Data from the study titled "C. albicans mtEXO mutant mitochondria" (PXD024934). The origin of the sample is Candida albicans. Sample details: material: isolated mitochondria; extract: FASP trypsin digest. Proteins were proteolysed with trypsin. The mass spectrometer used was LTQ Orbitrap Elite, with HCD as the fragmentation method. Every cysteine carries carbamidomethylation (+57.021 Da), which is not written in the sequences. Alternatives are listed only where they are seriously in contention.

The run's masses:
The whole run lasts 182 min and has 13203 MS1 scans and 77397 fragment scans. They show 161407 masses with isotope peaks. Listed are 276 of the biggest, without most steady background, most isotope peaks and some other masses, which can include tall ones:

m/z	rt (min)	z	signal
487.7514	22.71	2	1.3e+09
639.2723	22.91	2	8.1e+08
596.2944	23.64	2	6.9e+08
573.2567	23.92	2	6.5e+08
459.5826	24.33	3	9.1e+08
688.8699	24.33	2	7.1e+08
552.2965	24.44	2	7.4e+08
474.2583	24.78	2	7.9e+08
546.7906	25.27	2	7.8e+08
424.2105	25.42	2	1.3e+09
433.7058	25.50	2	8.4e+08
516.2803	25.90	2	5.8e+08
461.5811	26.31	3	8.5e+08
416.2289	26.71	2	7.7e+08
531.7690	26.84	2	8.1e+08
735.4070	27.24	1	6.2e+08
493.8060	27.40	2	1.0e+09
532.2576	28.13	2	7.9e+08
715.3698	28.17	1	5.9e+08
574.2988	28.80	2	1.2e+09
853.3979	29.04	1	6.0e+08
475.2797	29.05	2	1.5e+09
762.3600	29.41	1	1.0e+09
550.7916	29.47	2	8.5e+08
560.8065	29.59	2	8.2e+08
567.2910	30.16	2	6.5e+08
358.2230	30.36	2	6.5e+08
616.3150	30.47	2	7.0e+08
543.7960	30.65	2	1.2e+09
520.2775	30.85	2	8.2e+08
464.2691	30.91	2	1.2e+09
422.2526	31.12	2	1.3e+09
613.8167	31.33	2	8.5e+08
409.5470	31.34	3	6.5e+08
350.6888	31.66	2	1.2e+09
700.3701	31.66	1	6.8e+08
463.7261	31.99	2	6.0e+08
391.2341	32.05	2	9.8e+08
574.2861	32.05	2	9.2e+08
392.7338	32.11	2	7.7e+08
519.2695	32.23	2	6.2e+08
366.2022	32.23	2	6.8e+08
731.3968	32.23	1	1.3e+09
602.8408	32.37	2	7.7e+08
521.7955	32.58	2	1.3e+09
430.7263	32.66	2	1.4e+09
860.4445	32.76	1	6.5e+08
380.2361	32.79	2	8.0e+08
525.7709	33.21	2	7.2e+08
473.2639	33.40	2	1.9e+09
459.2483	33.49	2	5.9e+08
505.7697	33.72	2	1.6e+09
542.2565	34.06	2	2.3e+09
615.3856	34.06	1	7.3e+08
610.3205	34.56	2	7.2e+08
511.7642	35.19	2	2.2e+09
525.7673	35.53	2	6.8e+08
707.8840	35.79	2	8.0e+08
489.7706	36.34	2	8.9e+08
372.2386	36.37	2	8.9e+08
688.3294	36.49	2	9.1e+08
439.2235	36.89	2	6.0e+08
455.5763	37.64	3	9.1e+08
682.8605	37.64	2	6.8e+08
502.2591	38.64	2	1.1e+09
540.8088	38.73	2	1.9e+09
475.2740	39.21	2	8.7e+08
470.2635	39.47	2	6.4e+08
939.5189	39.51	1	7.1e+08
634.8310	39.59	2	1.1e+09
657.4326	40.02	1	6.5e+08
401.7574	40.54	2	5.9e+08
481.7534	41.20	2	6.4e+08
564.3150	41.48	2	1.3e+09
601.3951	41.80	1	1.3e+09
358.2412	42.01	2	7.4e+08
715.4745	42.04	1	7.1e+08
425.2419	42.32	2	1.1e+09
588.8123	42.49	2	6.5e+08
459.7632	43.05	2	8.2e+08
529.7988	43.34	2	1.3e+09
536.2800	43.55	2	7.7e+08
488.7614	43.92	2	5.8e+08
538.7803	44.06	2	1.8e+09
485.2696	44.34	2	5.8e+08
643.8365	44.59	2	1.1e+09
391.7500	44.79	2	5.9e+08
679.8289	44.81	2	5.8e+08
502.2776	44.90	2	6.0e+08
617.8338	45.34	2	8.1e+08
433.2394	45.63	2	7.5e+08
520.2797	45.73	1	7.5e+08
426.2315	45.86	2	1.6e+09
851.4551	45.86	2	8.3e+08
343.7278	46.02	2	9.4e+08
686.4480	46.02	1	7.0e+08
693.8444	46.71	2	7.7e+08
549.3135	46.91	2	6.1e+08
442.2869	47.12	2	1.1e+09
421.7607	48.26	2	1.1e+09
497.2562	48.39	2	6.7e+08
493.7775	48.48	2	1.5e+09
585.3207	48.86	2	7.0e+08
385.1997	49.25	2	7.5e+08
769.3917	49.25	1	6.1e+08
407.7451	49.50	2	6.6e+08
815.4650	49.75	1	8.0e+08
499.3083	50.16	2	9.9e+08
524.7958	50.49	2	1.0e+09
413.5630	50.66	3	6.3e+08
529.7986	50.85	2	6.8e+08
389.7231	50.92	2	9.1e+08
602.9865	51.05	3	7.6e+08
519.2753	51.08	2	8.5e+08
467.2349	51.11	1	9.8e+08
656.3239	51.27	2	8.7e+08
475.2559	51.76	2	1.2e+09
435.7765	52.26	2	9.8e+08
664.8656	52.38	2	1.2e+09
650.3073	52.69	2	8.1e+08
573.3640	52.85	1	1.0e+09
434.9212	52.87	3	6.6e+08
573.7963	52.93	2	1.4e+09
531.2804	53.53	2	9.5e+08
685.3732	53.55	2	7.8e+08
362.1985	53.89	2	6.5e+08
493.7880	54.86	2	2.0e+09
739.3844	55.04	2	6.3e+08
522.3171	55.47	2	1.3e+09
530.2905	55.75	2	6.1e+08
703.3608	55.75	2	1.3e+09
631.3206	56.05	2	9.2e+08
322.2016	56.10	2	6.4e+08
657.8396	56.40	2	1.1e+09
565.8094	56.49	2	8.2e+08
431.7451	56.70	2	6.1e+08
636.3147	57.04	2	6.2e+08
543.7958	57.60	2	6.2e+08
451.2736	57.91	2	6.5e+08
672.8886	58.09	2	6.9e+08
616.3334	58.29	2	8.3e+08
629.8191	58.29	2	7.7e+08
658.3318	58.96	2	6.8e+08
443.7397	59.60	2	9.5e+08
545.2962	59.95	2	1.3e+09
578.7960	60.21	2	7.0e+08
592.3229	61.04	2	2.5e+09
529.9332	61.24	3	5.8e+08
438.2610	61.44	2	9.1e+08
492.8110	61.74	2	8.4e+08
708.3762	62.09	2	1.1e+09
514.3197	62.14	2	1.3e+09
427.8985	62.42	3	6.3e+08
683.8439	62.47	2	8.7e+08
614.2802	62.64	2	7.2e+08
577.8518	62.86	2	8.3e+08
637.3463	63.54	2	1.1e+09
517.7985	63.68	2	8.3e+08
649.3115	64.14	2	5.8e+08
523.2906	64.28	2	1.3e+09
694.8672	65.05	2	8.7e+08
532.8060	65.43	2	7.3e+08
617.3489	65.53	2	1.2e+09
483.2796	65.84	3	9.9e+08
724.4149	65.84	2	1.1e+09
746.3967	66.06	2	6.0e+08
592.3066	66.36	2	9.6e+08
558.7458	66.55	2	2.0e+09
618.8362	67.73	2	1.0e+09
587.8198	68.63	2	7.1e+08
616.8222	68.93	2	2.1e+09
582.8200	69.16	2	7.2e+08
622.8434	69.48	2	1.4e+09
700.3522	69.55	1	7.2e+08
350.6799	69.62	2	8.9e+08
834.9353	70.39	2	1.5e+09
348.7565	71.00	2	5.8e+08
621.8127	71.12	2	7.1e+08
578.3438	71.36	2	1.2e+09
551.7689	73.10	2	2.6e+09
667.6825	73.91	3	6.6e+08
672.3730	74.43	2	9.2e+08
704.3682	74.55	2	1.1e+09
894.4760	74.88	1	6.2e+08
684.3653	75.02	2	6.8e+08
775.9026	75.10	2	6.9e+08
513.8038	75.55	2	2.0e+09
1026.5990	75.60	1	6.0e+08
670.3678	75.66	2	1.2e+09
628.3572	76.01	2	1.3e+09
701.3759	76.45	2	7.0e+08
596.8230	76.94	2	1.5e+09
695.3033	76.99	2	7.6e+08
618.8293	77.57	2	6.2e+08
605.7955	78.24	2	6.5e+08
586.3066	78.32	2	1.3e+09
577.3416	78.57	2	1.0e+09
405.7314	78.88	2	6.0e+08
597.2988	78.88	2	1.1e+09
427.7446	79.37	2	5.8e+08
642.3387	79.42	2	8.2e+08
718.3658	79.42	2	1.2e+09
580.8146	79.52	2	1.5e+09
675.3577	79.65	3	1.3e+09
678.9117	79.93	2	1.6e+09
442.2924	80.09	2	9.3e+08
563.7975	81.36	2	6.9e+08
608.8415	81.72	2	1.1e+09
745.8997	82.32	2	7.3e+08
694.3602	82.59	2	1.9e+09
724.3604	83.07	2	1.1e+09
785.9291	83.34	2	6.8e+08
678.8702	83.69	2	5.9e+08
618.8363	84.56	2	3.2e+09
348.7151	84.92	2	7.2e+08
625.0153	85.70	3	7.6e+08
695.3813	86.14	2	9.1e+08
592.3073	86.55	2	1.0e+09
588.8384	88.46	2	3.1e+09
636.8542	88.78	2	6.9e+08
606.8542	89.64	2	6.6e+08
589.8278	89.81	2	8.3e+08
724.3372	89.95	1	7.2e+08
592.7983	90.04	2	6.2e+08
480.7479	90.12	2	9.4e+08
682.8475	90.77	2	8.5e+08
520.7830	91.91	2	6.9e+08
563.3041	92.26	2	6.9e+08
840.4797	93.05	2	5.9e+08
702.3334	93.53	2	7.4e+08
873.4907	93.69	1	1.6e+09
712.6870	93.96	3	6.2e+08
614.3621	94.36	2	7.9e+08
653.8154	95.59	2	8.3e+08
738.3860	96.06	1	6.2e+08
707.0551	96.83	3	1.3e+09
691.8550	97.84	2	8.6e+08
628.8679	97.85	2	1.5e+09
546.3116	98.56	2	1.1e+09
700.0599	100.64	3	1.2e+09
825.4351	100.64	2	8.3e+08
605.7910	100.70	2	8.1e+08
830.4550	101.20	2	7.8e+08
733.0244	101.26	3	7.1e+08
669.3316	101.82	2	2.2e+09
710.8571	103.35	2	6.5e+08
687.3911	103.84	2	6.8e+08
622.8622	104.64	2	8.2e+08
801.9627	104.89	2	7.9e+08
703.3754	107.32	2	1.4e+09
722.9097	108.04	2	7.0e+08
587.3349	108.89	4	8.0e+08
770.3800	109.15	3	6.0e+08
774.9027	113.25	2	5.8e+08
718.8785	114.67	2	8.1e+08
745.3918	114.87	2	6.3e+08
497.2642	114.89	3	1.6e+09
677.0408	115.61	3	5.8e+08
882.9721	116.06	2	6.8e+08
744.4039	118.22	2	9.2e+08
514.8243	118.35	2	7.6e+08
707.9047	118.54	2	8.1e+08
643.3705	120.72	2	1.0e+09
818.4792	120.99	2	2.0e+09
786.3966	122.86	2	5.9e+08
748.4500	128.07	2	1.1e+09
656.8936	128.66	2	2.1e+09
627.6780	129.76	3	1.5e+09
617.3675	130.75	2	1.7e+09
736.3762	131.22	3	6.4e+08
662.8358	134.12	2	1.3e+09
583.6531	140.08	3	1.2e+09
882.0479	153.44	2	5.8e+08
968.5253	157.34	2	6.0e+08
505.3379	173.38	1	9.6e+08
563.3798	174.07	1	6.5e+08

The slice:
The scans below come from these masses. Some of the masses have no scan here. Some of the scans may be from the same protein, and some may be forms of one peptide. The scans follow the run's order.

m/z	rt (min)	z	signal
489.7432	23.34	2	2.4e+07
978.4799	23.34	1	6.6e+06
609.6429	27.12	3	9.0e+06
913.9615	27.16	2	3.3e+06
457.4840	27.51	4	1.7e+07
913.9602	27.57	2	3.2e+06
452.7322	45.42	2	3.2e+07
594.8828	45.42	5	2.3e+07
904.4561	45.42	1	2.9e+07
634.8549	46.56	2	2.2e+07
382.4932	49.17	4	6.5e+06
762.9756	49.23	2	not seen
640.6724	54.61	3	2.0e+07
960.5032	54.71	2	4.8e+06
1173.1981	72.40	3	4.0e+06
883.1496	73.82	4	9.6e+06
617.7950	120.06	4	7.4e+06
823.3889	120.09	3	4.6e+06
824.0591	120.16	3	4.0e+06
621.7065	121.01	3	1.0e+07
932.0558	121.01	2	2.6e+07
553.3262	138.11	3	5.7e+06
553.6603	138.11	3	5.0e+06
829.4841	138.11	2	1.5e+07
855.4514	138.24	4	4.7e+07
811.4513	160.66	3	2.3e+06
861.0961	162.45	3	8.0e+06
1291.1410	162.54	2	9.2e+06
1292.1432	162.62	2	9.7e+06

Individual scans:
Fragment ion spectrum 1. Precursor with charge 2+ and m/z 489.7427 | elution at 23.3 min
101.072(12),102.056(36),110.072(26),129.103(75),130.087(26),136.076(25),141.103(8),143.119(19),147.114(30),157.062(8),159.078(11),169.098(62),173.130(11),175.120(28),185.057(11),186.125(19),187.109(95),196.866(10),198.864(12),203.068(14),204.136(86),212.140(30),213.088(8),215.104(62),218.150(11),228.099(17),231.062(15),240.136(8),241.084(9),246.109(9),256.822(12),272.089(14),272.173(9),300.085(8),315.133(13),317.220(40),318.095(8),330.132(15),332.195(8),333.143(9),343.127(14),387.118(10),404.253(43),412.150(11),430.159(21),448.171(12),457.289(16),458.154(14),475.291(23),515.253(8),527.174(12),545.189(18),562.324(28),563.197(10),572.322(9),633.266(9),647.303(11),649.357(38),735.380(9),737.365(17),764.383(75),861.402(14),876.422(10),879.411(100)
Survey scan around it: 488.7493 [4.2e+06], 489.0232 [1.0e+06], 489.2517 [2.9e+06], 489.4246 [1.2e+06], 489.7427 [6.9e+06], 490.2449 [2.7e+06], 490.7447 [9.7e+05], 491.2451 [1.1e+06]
Fragment ions:
y9: 879.411
a2: 187.109
y2: 204.136
y8: 764.383
y1-H2O: 129.103
b2: 215.104
y4: 404.253
y3: 317.220
y7: 649.357
y1: 147.114
y6: 562.324
y1-NH3: 130.087
y5: 475.291
y2-H2O: 186.125
int SSA-H2O: 228.099
int DD: 231.062
b3: 330.132
int DS: 203.068
y9-H2O: 861.402
int DS-H2O: 185.057
int SA: 159.078
int SSA: 246.109
int SSAS: 333.143
int DDS: 318.095
int DDS-H2O: 300.085
Ranked matches:
1. VDDSSASIGK (prob. 0.99)
From: glycine--tRNA ligase (GRS1, Q5A2A5)

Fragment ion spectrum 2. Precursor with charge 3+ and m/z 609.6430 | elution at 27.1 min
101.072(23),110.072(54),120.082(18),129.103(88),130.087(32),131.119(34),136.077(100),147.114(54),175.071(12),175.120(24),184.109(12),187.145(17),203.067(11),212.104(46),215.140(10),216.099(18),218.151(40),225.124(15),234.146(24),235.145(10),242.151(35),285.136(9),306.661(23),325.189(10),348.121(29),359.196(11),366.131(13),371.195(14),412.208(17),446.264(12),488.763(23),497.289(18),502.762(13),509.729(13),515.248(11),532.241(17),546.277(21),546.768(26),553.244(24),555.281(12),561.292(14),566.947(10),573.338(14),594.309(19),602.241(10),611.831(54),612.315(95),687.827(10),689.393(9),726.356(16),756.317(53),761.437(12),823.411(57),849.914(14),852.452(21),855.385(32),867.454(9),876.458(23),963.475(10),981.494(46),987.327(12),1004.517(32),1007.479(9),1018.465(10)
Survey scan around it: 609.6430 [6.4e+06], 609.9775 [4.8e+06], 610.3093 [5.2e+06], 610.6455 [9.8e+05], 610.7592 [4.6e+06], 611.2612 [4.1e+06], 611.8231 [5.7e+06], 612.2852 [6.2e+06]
Fragment ions:
immonium Y: 136.077
y5: 612.315
y7: 823.411
immonium H: 110.072
b9: 1004.517
y1: 175.120
y5++: 306.661
y5-H2O: 594.309
y7++: 412.208
y6: 726.356
y15++: 849.914
b9++: 502.762
y12++: 687.827
y15+++: 566.947
int PNL: 325.189
b8: 867.454
Ranked matches:
1. KPNLHGYGHPNPPNER (prob. 0.99)
From: non-specific serine/threonine protein kinase (FOB64_000203, A0A8H6C375)

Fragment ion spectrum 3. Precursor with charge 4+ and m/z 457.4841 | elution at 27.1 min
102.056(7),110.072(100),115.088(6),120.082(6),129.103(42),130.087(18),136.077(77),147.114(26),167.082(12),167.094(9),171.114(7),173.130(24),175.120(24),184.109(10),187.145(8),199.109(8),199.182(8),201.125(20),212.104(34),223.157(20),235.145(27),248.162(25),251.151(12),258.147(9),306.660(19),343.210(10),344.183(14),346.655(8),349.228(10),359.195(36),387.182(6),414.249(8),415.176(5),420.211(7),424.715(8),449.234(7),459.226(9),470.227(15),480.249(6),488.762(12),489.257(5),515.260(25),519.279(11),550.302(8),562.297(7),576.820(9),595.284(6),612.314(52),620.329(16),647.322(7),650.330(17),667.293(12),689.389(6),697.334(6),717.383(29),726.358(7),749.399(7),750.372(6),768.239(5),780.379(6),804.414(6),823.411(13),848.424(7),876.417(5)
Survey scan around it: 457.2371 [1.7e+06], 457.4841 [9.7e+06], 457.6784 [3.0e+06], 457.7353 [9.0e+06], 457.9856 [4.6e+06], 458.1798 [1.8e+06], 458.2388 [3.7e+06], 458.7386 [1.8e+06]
The same neutral mass as scan 2, in a different charge state and at about the same time. The peaks in common include scan 2's y1, y5, y5++, y6 and y7.
Fragment ions:
immonium H: 110.072
immonium Y: 136.077
y5: 612.314
y4: 515.260
y1: 175.120
y5++: 306.660
y7: 823.411
immonium E: 102.056
y6: 726.358
y5-NH3: 595.284
int HGYG: 415.176
Ranked matches:
1. KPNLHGYGHPNPPNER (prob. 0.90)
From: non-specific serine/threonine protein kinase (FOB64_000203, A0A8H6C375)

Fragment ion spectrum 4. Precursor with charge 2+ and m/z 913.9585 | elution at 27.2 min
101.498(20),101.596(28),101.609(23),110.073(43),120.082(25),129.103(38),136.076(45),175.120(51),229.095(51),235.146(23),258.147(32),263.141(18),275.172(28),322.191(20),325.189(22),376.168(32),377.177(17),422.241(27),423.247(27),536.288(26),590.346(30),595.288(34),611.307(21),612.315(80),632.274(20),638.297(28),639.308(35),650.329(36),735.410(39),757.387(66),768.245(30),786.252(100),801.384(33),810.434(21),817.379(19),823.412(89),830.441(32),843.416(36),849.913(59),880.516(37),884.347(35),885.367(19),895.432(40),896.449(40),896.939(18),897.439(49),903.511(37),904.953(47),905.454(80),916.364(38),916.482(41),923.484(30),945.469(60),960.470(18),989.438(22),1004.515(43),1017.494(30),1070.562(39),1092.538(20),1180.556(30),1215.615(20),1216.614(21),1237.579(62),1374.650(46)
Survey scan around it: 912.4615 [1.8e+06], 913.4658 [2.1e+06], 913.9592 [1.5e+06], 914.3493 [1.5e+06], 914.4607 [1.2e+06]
Same neutral mass as scan 2, in a different charge state and at about the same time. Shared peaks include that scan's b9, y1, y5, y7 and y15++.
Fragment ions:
y7: 823.412
y5: 612.315
prec-NH3++: 905.454
y11: 1237.579
y15++: 849.913
y1: 175.120
prec-H2O++: 904.953
y12: 1374.650
immonium Y: 136.076
b9: 1004.515
immonium H: 110.073
y5-NH3: 595.288
y14++: 801.384
y9: 1017.494
y10: 1180.556
b5: 590.346
int PNL: 325.189
b7: 810.434
b11 13C: 1216.614
b3-H2O: 322.191
b11: 1215.615
y8: 960.470
Ranked matches:
1. KPNLHGYGHPNPPNER (prob. 0.99)
From: non-specific serine/threonine protein kinase (FOB64_000203, A0A8H6C375)

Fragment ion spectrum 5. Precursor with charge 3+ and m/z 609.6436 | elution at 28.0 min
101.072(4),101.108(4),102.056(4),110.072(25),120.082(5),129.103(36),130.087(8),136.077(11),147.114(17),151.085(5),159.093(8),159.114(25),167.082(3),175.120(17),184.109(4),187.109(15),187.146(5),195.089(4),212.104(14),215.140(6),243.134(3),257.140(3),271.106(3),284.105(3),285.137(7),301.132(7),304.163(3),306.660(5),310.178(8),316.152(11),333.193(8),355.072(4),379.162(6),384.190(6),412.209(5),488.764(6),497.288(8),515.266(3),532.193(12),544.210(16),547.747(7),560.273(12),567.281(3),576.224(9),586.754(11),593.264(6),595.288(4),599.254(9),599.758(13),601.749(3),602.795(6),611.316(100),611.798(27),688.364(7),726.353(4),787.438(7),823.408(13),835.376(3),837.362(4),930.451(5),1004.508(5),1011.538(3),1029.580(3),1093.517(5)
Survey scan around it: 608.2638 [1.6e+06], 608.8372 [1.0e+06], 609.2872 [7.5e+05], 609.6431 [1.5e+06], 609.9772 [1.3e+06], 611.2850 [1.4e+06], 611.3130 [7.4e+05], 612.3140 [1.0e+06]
Same neutral mass as scan 3, in a different charge state. Recurring here: that scan's y1, y4, y5++, y6 and y7.
Fragment ions:
immonium H: 110.072
y1: 175.120
y7: 823.408
immonium Y: 136.077
y5++: 306.660
b9: 1004.508
y7++: 412.209
a1: 101.108
y6: 726.353
immonium E: 102.056
y5-NH3: 595.288
y4: 515.266
y2: 304.163
Ranked matches:
1. KPNLHGYGHPNPPNER (prob. 0.90)
From: non-specific serine/threonine protein kinase (FOB64_000203, A0A8H6C375)
Likely interfering peptide: SVEIVKPDNSK, charge 2, m/z 608.34; its peaks: y1 147.114, b2 187.109, b3 316.152, y5 560.273, y6 688.364, y7 787.438

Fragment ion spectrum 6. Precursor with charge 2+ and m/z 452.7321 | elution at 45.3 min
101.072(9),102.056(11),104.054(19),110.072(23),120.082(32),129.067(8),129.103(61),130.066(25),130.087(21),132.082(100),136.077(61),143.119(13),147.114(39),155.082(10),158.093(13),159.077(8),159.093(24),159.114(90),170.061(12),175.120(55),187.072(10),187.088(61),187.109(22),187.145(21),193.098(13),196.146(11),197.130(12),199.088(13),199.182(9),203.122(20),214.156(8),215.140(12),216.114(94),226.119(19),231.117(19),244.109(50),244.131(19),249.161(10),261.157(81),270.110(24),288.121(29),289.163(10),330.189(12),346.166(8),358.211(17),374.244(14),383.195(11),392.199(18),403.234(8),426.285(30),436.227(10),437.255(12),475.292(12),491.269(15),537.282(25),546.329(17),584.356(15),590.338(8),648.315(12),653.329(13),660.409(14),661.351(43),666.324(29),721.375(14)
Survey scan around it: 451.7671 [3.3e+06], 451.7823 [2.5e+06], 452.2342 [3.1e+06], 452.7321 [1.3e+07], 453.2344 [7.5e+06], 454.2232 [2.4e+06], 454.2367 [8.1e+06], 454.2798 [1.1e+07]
Fragment ions:
a2: 216.114
y2: 261.157
y1-H2O: 129.103
b2: 244.109
y6: 661.351
y1: 147.114
int DAT: 288.121
immonium W: 159.093
int DAT-H2O: 270.110
y1-NH3: 130.087
y2-NH3: 244.131
y5: 546.329
y3: 374.244
y4: 475.292
Ranked matches:
1. GWDATINK (prob. 0.99)
From: non-specific serine/threonine protein kinase (FOB64_000203, A0A8H6C375)

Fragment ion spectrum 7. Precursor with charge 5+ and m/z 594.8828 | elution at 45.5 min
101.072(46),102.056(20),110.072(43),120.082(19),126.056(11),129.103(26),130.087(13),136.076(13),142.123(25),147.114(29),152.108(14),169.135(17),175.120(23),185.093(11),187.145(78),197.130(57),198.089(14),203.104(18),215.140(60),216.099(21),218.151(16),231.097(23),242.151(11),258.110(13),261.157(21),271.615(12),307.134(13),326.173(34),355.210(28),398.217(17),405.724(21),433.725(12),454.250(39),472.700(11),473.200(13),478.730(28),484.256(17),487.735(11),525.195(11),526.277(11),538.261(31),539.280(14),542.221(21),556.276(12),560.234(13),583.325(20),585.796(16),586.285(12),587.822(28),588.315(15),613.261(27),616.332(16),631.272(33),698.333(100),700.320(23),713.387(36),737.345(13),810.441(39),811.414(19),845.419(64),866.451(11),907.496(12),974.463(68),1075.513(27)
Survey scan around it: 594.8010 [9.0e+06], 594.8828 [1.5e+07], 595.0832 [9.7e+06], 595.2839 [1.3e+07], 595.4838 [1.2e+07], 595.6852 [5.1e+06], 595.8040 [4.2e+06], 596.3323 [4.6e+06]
Fragment ions:
a1: 101.072
immonium H: 110.072
b6: 631.272
y1: 147.114
b6-H2O: 613.261
y1-H2O: 129.103
b5-H2O: 542.221
y3: 261.157
immonium E: 102.056
y8: 811.414
y4: 398.217
b2: 258.110
b4: 473.200
b5: 560.234
y1-NH3: 130.087
y5: 526.277
Ranked matches:
1. QESQSAIQSGN(deam)GHHELLNNNLGDQHGGK (prob. 0.55)
2. QESQSAIQSGNGHHELLNNN(deam)LGDQHGGK (prob. 0.10)
3. QESQSAIQSGNGHHELLN(deam)NNLGDQHGGK (prob. 0.10)
4. QESQSAIQSGNGHHELLNN(deam)NLGDQHGGK (prob. 0.10)
From: non-specific serine/threonine protein kinase (FOB64_000203, A0A8H6C375)

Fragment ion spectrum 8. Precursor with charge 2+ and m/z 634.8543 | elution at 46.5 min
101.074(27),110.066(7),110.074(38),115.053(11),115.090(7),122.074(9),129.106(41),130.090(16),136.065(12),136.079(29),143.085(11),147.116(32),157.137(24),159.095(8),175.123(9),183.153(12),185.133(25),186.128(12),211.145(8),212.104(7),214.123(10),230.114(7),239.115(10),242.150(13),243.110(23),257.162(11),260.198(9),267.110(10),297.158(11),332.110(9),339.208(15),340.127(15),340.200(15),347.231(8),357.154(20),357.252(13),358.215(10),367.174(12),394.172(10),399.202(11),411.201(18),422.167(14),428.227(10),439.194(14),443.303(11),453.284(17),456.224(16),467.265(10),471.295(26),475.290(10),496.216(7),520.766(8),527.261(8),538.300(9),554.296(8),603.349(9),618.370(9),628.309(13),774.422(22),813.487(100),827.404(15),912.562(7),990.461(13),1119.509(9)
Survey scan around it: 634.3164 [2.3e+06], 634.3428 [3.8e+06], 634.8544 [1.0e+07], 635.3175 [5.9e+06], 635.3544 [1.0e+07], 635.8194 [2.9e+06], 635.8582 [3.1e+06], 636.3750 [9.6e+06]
Fragment ions:
y7: 813.487
b3: 243.110
b4: 357.154
b5: 456.224
b4-NH3: 340.127
b5-NH3: 439.194
int GQNV: 399.202
y4: 475.290
a5: 428.227
int PLQQ: 467.265
y2: 260.198
y5: 603.349
int PLQQS: 554.296
y3: 347.231
y8: 912.562
Ranked matches:
1. GGQNVPLQQSLK (prob. 0.99)
From: Amino-acid permease GAP6 (GAP6, A0A1D8PNP3)

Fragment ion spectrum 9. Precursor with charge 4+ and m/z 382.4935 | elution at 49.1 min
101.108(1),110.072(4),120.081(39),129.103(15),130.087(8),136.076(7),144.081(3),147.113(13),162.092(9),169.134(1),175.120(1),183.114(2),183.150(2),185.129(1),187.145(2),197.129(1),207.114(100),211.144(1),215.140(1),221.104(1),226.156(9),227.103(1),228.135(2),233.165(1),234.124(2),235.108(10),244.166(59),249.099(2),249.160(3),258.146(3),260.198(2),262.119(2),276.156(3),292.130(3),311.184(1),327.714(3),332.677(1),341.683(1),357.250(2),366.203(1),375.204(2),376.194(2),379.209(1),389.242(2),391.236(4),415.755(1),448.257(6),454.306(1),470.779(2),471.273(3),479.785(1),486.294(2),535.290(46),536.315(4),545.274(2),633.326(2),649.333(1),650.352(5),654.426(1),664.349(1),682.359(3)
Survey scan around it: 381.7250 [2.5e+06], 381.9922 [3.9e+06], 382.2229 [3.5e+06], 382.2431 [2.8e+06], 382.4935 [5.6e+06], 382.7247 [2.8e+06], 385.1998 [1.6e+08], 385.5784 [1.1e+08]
Fragment ions:
y1-H2O: 129.103
y1: 147.113
y1-NH3: 130.087
immonium H: 110.072
b8-NH3++: 471.273
b8-H2O++: 470.779
y2: 260.198
y3: 357.250
b3: 379.209
immonium K: 101.108
b8++: 479.785
y4: 454.306
Ranked matches:
1. LQHLVNRPLPPIK via the M+2 peak (prob. 0.90)
From: non-specific serine/threonine protein kinase (FOB64_000203, A0A8H6C375)

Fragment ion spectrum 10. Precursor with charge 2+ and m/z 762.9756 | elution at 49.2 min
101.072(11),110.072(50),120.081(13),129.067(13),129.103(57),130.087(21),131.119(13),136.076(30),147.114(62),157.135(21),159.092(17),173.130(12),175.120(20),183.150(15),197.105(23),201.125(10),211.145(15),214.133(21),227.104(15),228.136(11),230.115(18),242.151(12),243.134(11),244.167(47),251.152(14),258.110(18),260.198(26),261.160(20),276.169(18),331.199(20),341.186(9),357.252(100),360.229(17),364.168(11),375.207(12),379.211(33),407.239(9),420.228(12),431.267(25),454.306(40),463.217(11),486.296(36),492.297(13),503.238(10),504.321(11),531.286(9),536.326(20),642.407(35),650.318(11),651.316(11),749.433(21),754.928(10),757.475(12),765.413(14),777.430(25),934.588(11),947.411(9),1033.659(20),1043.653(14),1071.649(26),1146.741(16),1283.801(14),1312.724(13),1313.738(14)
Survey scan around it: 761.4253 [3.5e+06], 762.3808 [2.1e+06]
Fragment ions:
y3: 357.252
y1: 147.114
y1-H2O: 129.103
immonium H: 110.072
y4: 454.306
y11++: 642.407
b3: 379.211
y2: 260.198
b9: 1071.649
y1-NH3: 130.087
y9: 1033.659
b9++: 536.326
y10: 1146.741
a9: 1043.653
y11: 1283.801
b4: 492.297
b2: 242.151
y8: 934.588
immonium Q: 101.072
Ranked matches:
1. LQHLVNRPLPPIK (prob. 0.99)
From: non-specific serine/threonine protein kinase (FOB64_000203, A0A8H6C375)

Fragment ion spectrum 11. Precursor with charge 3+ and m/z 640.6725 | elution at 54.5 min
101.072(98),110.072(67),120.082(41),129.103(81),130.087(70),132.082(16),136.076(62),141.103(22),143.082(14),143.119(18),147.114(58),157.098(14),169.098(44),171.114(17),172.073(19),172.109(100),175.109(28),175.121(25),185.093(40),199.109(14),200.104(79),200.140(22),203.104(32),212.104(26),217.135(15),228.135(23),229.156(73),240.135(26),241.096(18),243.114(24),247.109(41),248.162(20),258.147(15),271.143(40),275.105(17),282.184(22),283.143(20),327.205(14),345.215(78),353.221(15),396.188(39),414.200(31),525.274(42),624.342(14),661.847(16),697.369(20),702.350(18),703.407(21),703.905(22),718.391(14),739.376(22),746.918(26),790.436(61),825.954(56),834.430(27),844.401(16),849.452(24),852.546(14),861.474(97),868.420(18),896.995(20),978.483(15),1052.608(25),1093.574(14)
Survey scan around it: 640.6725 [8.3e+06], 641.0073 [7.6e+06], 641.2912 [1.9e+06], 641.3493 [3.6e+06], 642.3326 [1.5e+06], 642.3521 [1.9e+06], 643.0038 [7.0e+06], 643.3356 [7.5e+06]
Fragment ions:
immonium Q: 101.072
y1-H2O: 129.103
y3: 345.215
y1-NH3: 130.087
immonium H: 110.072
y1: 147.114
int AAQ: 271.143
b2-H2O: 185.093
b4-H2O: 396.188
b2: 203.104
b4: 414.200
a2: 175.109
int PAL: 282.184
int NPA: 283.143
y2: 248.162
y13++: 661.847
int PALA: 353.221
y14++: 718.391
y3-H2O: 327.205
Ranked matches:
1. TTNPALAAAQASHNNIPTK (prob. 0.90)
From: non-specific serine/threonine protein kinase (FOB64_000203, A0A8H6C375)

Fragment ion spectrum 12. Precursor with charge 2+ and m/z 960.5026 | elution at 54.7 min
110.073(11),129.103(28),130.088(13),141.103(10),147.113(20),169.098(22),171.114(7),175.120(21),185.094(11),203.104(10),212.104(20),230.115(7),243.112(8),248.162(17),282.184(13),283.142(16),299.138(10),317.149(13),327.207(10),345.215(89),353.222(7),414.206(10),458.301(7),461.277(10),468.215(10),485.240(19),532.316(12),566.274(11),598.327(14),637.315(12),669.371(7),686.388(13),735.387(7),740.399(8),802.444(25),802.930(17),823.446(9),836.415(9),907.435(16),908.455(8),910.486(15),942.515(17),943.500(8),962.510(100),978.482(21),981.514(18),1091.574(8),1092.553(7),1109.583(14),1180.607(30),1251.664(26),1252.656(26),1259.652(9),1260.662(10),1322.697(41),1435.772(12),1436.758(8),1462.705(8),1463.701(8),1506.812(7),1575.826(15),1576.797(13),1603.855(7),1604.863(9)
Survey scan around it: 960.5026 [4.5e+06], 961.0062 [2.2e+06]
Same neutral mass as scan 11, in a different charge state and at about the same time. Recurring here: that scan's b2, b4, y1, y2 and y3.
Fragment ions:
y3: 345.215
y13: 1322.697
y11: 1180.607
y1-H2O: 129.103
y12 13C: 1252.656
y12: 1251.664
y16++: 802.444
int PA: 169.098
int NP: 212.104
y1: 147.113
b5: 485.240
y9: 981.514
y2: 248.162
int NPA: 283.142
b16: 1575.826
y8: 910.486
b6: 598.327
y10: 1109.583
y1-NH3: 130.088
b3: 317.149
int PAL: 282.184
y6: 686.388
y14: 1435.772
immonium H: 110.073
b2-H2O: 185.094
b3-H2O: 299.138
int PA-CO: 141.103
y3-H2O: 327.207
b4: 414.206
b2: 203.104
b5-NH3: 468.215
y7: 823.446
y16 13C: 1604.863
b15 13C: 1463.701
b8: 740.399
y10-H2O: 1091.574
b15: 1462.705
int PALA: 353.222
y16: 1603.855
y15: 1506.812
y4: 458.301
y10-NH3: 1092.553
b7: 669.371
Ranked matches:
1. TTNPALAAAQASHNNIPTK (prob. 0.99)
From: non-specific serine/threonine protein kinase (FOB64_000203, A0A8H6C375)

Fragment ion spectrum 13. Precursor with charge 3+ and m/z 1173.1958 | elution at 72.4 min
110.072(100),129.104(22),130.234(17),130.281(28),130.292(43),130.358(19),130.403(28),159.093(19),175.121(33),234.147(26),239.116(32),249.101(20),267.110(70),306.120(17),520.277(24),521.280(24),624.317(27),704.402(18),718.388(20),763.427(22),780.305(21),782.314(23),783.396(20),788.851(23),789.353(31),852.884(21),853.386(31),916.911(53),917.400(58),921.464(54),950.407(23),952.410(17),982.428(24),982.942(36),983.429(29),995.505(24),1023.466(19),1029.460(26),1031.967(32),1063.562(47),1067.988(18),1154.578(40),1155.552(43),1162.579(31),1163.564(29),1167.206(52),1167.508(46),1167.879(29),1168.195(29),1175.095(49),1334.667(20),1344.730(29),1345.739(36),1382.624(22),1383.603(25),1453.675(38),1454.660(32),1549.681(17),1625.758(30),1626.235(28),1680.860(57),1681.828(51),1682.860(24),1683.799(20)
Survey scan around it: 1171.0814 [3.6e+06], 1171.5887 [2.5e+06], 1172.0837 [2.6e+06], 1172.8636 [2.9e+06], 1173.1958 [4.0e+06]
Fragment ions:
immonium H: 110.072
b2: 267.110
b15++: 916.911
y12: 1453.675
b17++: 1031.967
a2: 239.116
b13++ 13C: 789.353
b14++ 13C: 853.386
y5: 624.317
b9: 1029.460
y2: 234.147
y8: 995.505
b16++: 982.428
b13++: 788.851
y1-H2O: 129.104
y11: 1382.624
b14++: 852.884
b2-H2O: 249.101
y14: 1683.799
b17-NH3++: 1023.466
immonium W: 159.093
b3-H2O: 306.120
Ranked matches:
1. HEGYSSRPDQYQQQQMVAEEEENKGFWSK via the M+2 peak (prob. 0.90)
From: non-specific serine/threonine protein kinase (FOB64_000203, A0A8H6C375)

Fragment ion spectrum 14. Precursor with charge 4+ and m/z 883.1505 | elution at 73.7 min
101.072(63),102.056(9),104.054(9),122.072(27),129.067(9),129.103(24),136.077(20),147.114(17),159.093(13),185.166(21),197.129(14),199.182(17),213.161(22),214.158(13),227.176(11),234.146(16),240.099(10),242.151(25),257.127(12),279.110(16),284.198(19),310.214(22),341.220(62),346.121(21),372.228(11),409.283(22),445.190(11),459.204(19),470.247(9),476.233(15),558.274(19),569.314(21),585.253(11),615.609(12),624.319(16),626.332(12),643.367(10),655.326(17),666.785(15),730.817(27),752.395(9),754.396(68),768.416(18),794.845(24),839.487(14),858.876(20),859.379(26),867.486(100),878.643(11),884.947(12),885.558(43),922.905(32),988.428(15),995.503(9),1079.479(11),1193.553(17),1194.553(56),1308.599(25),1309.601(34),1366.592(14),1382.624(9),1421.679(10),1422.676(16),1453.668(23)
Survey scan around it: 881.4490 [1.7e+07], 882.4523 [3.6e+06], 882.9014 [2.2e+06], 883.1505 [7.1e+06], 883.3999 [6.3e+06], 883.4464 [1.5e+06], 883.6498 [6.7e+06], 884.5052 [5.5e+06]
Fragment ions: none made
Ranked matches: unknown

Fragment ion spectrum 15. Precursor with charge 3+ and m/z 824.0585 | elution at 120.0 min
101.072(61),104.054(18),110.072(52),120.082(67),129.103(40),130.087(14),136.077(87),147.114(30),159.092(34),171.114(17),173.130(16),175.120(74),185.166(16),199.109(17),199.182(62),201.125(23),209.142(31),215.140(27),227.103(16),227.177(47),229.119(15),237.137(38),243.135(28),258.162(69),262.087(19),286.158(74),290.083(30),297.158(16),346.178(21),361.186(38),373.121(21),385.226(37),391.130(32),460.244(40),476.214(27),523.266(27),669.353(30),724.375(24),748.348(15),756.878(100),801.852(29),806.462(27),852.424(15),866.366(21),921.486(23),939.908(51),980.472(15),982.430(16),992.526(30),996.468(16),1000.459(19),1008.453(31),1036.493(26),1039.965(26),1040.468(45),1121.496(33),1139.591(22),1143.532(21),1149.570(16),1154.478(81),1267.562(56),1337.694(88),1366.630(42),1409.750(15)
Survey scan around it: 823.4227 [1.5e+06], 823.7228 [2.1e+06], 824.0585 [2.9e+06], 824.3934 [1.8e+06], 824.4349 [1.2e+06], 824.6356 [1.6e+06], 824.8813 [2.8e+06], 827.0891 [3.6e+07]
Fragment ions:
immonium Y: 136.077
y1: 175.120
immonium F: 120.082
a2: 199.182
immonium Q: 101.072
immonium H: 110.072
y14++: 939.908
b2: 227.177
y16++ 13C: 1040.468
y3: 361.186
immonium W: 159.092
y17++: 1121.496
y12++: 801.852
y4: 476.214
y16++: 1039.965
y13++: 866.366
Ranked matches:
1. ILYSIFEHQFWCRPDDADR via the M+2 peak (prob. 0.90)
From: glycine--tRNA ligase (GRS1, Q5A2A5)

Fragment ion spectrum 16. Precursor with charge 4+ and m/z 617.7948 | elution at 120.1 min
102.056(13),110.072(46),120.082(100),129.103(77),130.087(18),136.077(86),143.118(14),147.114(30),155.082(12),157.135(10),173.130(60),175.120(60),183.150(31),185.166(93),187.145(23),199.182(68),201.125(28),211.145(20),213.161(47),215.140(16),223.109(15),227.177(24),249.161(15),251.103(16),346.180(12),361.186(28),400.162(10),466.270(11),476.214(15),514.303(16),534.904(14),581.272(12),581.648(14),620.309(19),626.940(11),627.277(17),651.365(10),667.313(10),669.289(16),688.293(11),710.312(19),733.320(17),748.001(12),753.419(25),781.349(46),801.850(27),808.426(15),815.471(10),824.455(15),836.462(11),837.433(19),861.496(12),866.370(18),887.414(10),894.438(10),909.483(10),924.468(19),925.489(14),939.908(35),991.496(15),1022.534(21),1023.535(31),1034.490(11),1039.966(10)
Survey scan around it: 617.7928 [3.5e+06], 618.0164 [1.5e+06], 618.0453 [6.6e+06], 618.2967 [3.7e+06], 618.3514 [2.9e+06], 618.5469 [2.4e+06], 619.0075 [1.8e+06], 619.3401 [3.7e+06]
Fragment ions:
immonium F: 120.082
immonium Y: 136.077
a2: 199.182
y1: 175.120
immonium H: 110.072
y14++: 939.908
y3: 361.186
y12++: 801.850
b2: 227.177
y13++: 866.370
y14+++ 13C: 627.277
y11++: 733.320
y10++: 669.289
y4: 476.214
y12+++: 534.904
immonium E: 102.056
y17+++: 748.001
y14+++: 626.940
y6: 688.293
y16++: 1039.966
Ranked matches:
1. ILYSIFEHQFWCRPDDADR (prob. 0.99)
From: glycine--tRNA ligase (GRS1, Q5A2A5)
Likely interfering peptide: IKPIFFDPLAENYER, charge 3, m/z 618.00; its peaks: y4 581.272, y5 710.312, y6 781.349, b7 861.496, y7 894.438, y8 991.496

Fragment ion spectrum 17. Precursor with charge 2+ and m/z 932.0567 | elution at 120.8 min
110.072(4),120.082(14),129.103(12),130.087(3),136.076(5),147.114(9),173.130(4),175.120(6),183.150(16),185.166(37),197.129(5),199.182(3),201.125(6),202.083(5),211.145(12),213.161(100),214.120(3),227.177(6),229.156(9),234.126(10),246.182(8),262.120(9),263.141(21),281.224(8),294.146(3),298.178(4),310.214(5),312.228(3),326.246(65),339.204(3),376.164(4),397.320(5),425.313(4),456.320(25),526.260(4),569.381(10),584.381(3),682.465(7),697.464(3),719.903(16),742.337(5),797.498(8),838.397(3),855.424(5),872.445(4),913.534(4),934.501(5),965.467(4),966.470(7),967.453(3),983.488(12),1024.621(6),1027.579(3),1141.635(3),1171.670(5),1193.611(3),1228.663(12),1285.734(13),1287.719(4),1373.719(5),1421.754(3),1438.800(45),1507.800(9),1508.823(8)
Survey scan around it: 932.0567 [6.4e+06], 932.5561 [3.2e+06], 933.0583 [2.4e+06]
Fragment ions:
b2: 213.161
b3: 326.246
y13: 1438.800
a2: 185.166
y4: 456.320
y13++: 719.903
int PL-CO: 183.150
y1-H2O: 129.103
y11: 1228.663
int PL: 211.145
y1: 147.114
y2-NH3: 229.156
y2: 246.182
int LL: 227.177
int LS: 201.125
int SN: 202.083
a4: 397.320
int VP: 197.129
int LVP: 310.214
y8: 913.534
b4: 425.313
int PLS: 298.178
int LS-CO: 173.130
y6: 697.464
int LL-CO: 199.182
y5: 584.381
y1-NH3: 130.087
int LQP: 339.204
y10: 1141.635
y9: 1027.579
Ranked matches:
1. VLLVPLSNNSELQPIVK (prob. 0.99)
From: glycine--tRNA ligase (GRS1, Q5A2A5)

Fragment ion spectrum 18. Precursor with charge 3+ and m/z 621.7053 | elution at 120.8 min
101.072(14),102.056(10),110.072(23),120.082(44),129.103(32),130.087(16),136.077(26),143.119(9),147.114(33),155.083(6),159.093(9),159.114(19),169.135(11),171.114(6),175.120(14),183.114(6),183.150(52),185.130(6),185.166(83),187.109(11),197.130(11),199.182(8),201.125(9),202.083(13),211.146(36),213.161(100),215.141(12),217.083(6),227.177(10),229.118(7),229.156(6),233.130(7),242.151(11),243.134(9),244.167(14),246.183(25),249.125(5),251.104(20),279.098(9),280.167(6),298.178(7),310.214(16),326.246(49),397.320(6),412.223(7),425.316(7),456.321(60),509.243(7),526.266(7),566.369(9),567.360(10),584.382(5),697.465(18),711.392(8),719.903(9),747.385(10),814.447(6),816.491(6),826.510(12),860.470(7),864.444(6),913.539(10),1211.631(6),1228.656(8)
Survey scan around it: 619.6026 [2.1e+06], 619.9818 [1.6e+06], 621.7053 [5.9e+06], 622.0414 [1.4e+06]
The same neutral mass as scan 17, at another charge and at about the same time. Shared peaks include scan 17's y1, y2, y4, y5, y6, y8, y11 and y13++.
Fragment ions:
b2: 213.161
a2: 185.166
y4: 456.321
int PL-CO: 183.150
b3: 326.246
int PL: 211.146
y1: 147.114
y1-H2O: 129.103
y2: 246.183
y6: 697.465
int LVP: 310.214
y1-NH3: 130.087
immonium Q: 101.072
int SN: 202.083
int EL-CO: 215.141
y7: 826.510
int VP: 197.130
int VP-CO: 169.135
int LQ: 242.151
y8: 913.539
immonium E: 102.056
int LL: 227.177
y13++: 719.903
int LS: 201.125
int EL: 243.134
y11: 1228.656
y13-NH3++: 711.392
int LL-CO: 199.182
int PLS: 298.178
b4: 425.316
int PLSN: 412.223
int PLSNN: 526.266
a4: 397.320
int PLS-H2O: 280.167
int LS-H2O: 183.114
y2-NH3: 229.156
y11-NH3: 1211.631
int SE: 217.083
y5: 584.382
Ranked matches:
1. VLLVPLSNNSELQPIVK (prob. 0.99)
From: glycine--tRNA ligase (GRS1, Q5A2A5)

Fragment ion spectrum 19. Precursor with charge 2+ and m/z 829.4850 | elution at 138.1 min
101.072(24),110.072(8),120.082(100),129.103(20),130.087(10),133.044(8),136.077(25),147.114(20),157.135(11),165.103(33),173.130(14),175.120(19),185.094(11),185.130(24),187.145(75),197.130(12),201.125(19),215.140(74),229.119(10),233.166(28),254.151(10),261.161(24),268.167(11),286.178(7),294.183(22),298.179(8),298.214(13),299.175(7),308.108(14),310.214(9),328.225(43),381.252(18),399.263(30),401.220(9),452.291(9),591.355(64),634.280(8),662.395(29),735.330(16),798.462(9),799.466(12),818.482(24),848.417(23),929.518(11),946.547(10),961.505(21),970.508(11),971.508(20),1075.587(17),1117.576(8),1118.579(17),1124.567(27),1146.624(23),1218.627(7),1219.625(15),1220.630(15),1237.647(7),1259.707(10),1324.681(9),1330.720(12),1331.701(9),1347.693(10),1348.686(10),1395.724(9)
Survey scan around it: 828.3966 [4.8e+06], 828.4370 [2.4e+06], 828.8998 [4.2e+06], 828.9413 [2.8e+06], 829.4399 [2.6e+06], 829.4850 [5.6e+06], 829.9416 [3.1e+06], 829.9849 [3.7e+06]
Fragment ions:
immonium F: 120.082
a2: 187.145
b2: 215.140
y5: 591.355
b3: 328.225
b4: 399.263
y6: 662.395
int IF-CO: 233.166
int IF: 261.161
y8: 818.482
immonium Q: 101.072
int LA: 185.130
y11: 1146.624
y2: 294.183
y1-H2O: 129.103
y1: 147.114
int SI: 201.125
b4-H2O: 381.252
y10: 1075.587
int SI-CO: 173.130
int ILA: 298.214
b2-H2O: 197.130
y9-NH3: 929.518
int VAP: 268.167
int LA-CO: 157.135
int PS: 185.094
y1-NH3: 130.087
y12: 1259.707
y9: 946.547
b3-H2O: 310.214
int PSI: 298.179
Ranked matches:
1. TILALAEQGVAPSIFK (prob. 0.99)
From: Amino-acid permease GAP6 (GAP6, A0A1D8PNP3)

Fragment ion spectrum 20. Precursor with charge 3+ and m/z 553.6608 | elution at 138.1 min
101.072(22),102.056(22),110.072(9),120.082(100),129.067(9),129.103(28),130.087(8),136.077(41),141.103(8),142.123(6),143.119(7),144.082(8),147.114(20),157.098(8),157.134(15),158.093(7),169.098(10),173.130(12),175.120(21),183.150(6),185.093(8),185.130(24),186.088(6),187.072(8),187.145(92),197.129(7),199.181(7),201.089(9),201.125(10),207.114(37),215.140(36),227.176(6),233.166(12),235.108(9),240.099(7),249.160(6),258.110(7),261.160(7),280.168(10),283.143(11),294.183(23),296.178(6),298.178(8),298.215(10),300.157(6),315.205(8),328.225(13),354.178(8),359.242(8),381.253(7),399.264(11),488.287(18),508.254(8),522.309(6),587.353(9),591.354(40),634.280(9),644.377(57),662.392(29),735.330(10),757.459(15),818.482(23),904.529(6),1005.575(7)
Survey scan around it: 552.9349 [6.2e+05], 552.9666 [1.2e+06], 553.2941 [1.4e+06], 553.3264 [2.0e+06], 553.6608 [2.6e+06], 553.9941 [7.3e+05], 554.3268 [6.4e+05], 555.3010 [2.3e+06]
Fragment ions:
immonium F: 120.082
a2: 187.145
y6-H2O: 644.377
y5: 591.354
b2: 215.140
y6: 662.392
y1-H2O: 129.103
int LA: 185.130
y2: 294.183
y8: 818.482
immonium Q: 101.072
immonium E: 102.056
y1: 147.114
int LA-CO: 157.134
b3: 328.225
int IF-CO: 233.166
int SI-CO: 173.130
b4: 399.264
int SI: 201.125
int PSI-H2O: 280.168
int ILA: 298.215
int AP: 169.098
int AE: 201.089
int GV: 157.098
int PSI: 298.178
int AP-CO: 141.103
int PS: 185.093
y1-NH3: 130.087
int IL-CO: 199.181
b2-H2O: 197.129
b4-H2O: 381.253
int IF: 261.160
int EQ-H2O: 240.099
int QG-CO: 158.093
int EQ: 258.110
y5++: 296.178
int IL: 227.176
int QG: 186.088
Ranked matches:
1. TILALAEQGVAPSIFK via the M+1 peak (prob. 0.99)
From: Amino-acid permease GAP6 (GAP6, A0A1D8PNP3)

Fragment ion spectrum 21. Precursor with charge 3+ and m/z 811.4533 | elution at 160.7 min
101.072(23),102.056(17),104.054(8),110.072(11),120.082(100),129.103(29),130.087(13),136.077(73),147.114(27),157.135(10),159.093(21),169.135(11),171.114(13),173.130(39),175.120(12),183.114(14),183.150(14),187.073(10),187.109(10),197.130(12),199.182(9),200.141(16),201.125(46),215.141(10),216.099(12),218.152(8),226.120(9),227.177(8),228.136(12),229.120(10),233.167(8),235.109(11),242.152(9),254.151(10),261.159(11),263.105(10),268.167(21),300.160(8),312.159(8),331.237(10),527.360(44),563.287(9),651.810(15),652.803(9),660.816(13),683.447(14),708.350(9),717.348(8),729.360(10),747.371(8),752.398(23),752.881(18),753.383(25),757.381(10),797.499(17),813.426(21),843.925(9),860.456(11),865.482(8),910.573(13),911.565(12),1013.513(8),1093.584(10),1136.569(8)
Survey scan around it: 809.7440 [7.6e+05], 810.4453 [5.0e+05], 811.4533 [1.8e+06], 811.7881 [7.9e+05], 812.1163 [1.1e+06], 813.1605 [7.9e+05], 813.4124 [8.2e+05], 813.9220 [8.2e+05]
Fragment ions:
immonium F: 120.082
y5: 527.360
y1-H2O: 129.103
y1: 147.114
int PVA: 268.167
immonium E: 102.056
y8: 797.499
y7: 683.447
b2: 171.114
y1-NH3: 130.087
y9: 910.573
b9: 860.456
int GVP: 254.151
y3: 331.237
b8-H2O: 729.360
b3: 300.160
b11: 1136.569
b8: 747.371
Ranked matches:
1. IGEGSFGVIFEGTNIINGVPVAIK via the M+1 peak (prob. 0.85)
From: non-specific serine/threonine protein kinase (FOB64_000203, A0A8H6C375)

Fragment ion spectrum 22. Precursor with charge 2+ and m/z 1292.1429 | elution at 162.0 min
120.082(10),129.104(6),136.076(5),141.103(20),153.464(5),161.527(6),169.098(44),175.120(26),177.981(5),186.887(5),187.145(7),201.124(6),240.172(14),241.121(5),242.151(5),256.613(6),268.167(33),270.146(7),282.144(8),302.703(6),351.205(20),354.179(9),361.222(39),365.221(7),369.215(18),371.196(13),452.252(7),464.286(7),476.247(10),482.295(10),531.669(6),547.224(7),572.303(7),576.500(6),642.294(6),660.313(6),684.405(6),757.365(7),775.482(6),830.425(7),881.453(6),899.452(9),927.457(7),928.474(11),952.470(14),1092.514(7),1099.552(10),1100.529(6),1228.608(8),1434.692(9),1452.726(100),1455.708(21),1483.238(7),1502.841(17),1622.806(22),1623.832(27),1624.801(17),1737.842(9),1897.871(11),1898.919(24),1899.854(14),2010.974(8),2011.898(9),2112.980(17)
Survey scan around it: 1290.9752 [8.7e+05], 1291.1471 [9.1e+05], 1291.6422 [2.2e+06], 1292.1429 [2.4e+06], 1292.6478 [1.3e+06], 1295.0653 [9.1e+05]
Fragment ions:
y12: 1452.726
y3: 361.222
int PAV: 268.167
y1: 175.120
y14: 1622.806
int TPAV: 369.215
y8: 952.470
b4: 371.196
y16: 1897.871
y4: 476.247
y9: 1099.552
immonium F: 120.082
y15: 1737.842
int PQQ: 354.179
y12-H2O: 1434.692
b3-H2O: 282.144
y17: 2010.974
y5-NH3: 572.303
int TPA: 270.146
b5-H2O: 452.252
y7: 881.453
b7: 684.405
immonium Y: 136.076
Ranked matches:
1. TTPAVTLCDGLPQQFAEYLDSVR via the M+2 peak (prob. 0.99)
From: non-specific serine/threonine protein kinase (FOB64_000203, A0A8H6C375)

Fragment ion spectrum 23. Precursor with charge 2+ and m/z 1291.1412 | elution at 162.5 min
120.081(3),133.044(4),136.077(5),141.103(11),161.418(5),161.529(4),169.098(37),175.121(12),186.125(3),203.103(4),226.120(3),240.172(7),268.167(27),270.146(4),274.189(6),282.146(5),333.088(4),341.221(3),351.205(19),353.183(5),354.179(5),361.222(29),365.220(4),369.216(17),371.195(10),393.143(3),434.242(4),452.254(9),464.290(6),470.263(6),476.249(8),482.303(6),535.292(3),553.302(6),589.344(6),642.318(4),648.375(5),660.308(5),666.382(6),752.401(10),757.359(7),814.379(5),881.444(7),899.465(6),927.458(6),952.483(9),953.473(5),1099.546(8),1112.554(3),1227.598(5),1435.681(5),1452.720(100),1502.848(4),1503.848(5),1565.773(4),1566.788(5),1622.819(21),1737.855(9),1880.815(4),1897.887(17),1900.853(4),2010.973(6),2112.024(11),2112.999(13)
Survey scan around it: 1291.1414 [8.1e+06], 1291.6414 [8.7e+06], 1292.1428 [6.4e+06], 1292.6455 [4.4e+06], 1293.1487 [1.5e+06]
Fragment ions:
y12: 1452.720
int PA: 169.098
y3: 361.222
int PAV: 268.167
y14: 1622.819
y16: 1897.887
int TPAV: 369.216
y1: 175.121
y18: 2112.024
int PA-CO: 141.103
y6: 752.401
b4: 371.195
y15: 1737.855
y8: 952.483
b5-H2O: 452.254
y4: 476.249
y9: 1099.546
y7: 881.444
int PAVTL: 482.303
y17: 2010.973
b6-H2O: 553.302
y2: 274.189
b7-H2O: 666.382
b5: 470.263
b3-H2O: 282.146
y12-NH3: 1435.681
int PQQ: 354.179
y10: 1227.598
immonium Y: 136.077
b4-H2O: 353.183
int TPA: 270.146
b2: 203.103
immonium C(cam): 133.044
int CDG: 333.088
immonium F: 120.081
int PQ: 226.120
Ranked matches:
1. TTPAVTLCDGLPQQFAEYLDSVR (prob. 0.99)
From: non-specific serine/threonine protein kinase (FOB64_000203, A0A8H6C375)

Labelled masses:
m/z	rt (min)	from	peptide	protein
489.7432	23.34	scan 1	VDDSSASIGK	GRS1
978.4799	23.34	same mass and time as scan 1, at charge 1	VDDSSASIGK	GRS1
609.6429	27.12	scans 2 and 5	KPNLHGYGHPNPPNER	non-specific serine/threonine protein kinase (A0A8H6C375)
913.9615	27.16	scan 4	KPNLHGYGHPNPPNER	non-specific serine/threonine protein kinase (A0A8H6C375)
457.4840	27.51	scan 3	KPNLHGYGHPNPPNER	non-specific serine/threonine protein kinase (A0A8H6C375)
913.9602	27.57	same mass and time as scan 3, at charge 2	KPNLHGYGHPNPPNER	non-specific serine/threonine protein kinase (A0A8H6C375)
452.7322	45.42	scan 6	GWDATINK	non-specific serine/threonine protein kinase (A0A8H6C375)
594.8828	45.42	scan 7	QESQSAIQSGN(deam)GHHELLNNNLGDQHGGK (uncertain)	non-specific serine/threonine protein kinase (A0A8H6C375)
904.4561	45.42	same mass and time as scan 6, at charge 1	GWDATINK	non-specific serine/threonine protein kinase (A0A8H6C375)
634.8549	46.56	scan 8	GGQNVPLQQSLK	GAP6
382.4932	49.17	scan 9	LQHLVNRPLPPIK via the M+2 peak	non-specific serine/threonine protein kinase (A0A8H6C375)
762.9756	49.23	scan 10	LQHLVNRPLPPIK	non-specific serine/threonine protein kinase (A0A8H6C375)
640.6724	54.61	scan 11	TTNPALAAAQASHNNIPTK	non-specific serine/threonine protein kinase (A0A8H6C375)
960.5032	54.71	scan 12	TTNPALAAAQASHNNIPTK	non-specific serine/threonine protein kinase (A0A8H6C375)
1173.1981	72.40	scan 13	HEGYSSRPDQYQQQQMVAEEEENKGFWSK via the M+2 peak	non-specific serine/threonine protein kinase (A0A8H6C375)
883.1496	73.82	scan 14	unassigned	-
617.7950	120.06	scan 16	ILYSIFEHQFWCRPDDADR	GRS1
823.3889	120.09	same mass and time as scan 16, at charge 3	ILYSIFEHQFWCRPDDADR	GRS1
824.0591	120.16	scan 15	ILYSIFEHQFWCRPDDADR via the M+2 peak	GRS1
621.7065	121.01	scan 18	VLLVPLSNNSELQPIVK	GRS1
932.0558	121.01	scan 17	VLLVPLSNNSELQPIVK	GRS1
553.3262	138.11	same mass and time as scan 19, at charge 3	TILALAEQGVAPSIFK	GAP6
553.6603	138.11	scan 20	TILALAEQGVAPSIFK via the M+1 peak	GAP6
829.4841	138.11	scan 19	TILALAEQGVAPSIFK	GAP6
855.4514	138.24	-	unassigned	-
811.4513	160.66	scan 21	IGEGSFGVIFEGTNIINGVPVAIK via the M+1 peak	non-specific serine/threonine protein kinase (A0A8H6C375)
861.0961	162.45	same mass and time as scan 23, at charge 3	TTPAVTLCDGLPQQFAEYLDSVR	non-specific serine/threonine protein kinase (A0A8H6C375)
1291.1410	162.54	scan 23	TTPAVTLCDGLPQQFAEYLDSVR	non-specific serine/threonine protein kinase (A0A8H6C375)
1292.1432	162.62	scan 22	TTPAVTLCDGLPQQFAEYLDSVR via the M+2 peak	non-specific serine/threonine protein kinase (A0A8H6C375)

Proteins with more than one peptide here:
- Scans 1, 15, 16, 17 and 18: 3 peptides of glycine--tRNA ligase (GRS1, Q5A2A5). These scans cover residues 507-525, 539-555 and 570-579 of its 652 residues.
- Scans 2, 3, 4, 5, 6, 7, 9, 10, 11, 12, 13, 21, 22 and 23: 8 peptides of non-specific serine/threonine protein kinase (FOB64_000203, A0A8H6C375). These scans cover residues 2-20, 50-73, 271-293, 335-358 and 418-487 of its 491 residues.
- Scans 8, 19 and 20: 2 peptides of Amino-acid permease GAP6 (GAP6, A0A1D8PNP3). These scans cover residues 55-66 and 366-381 of its 568 residues.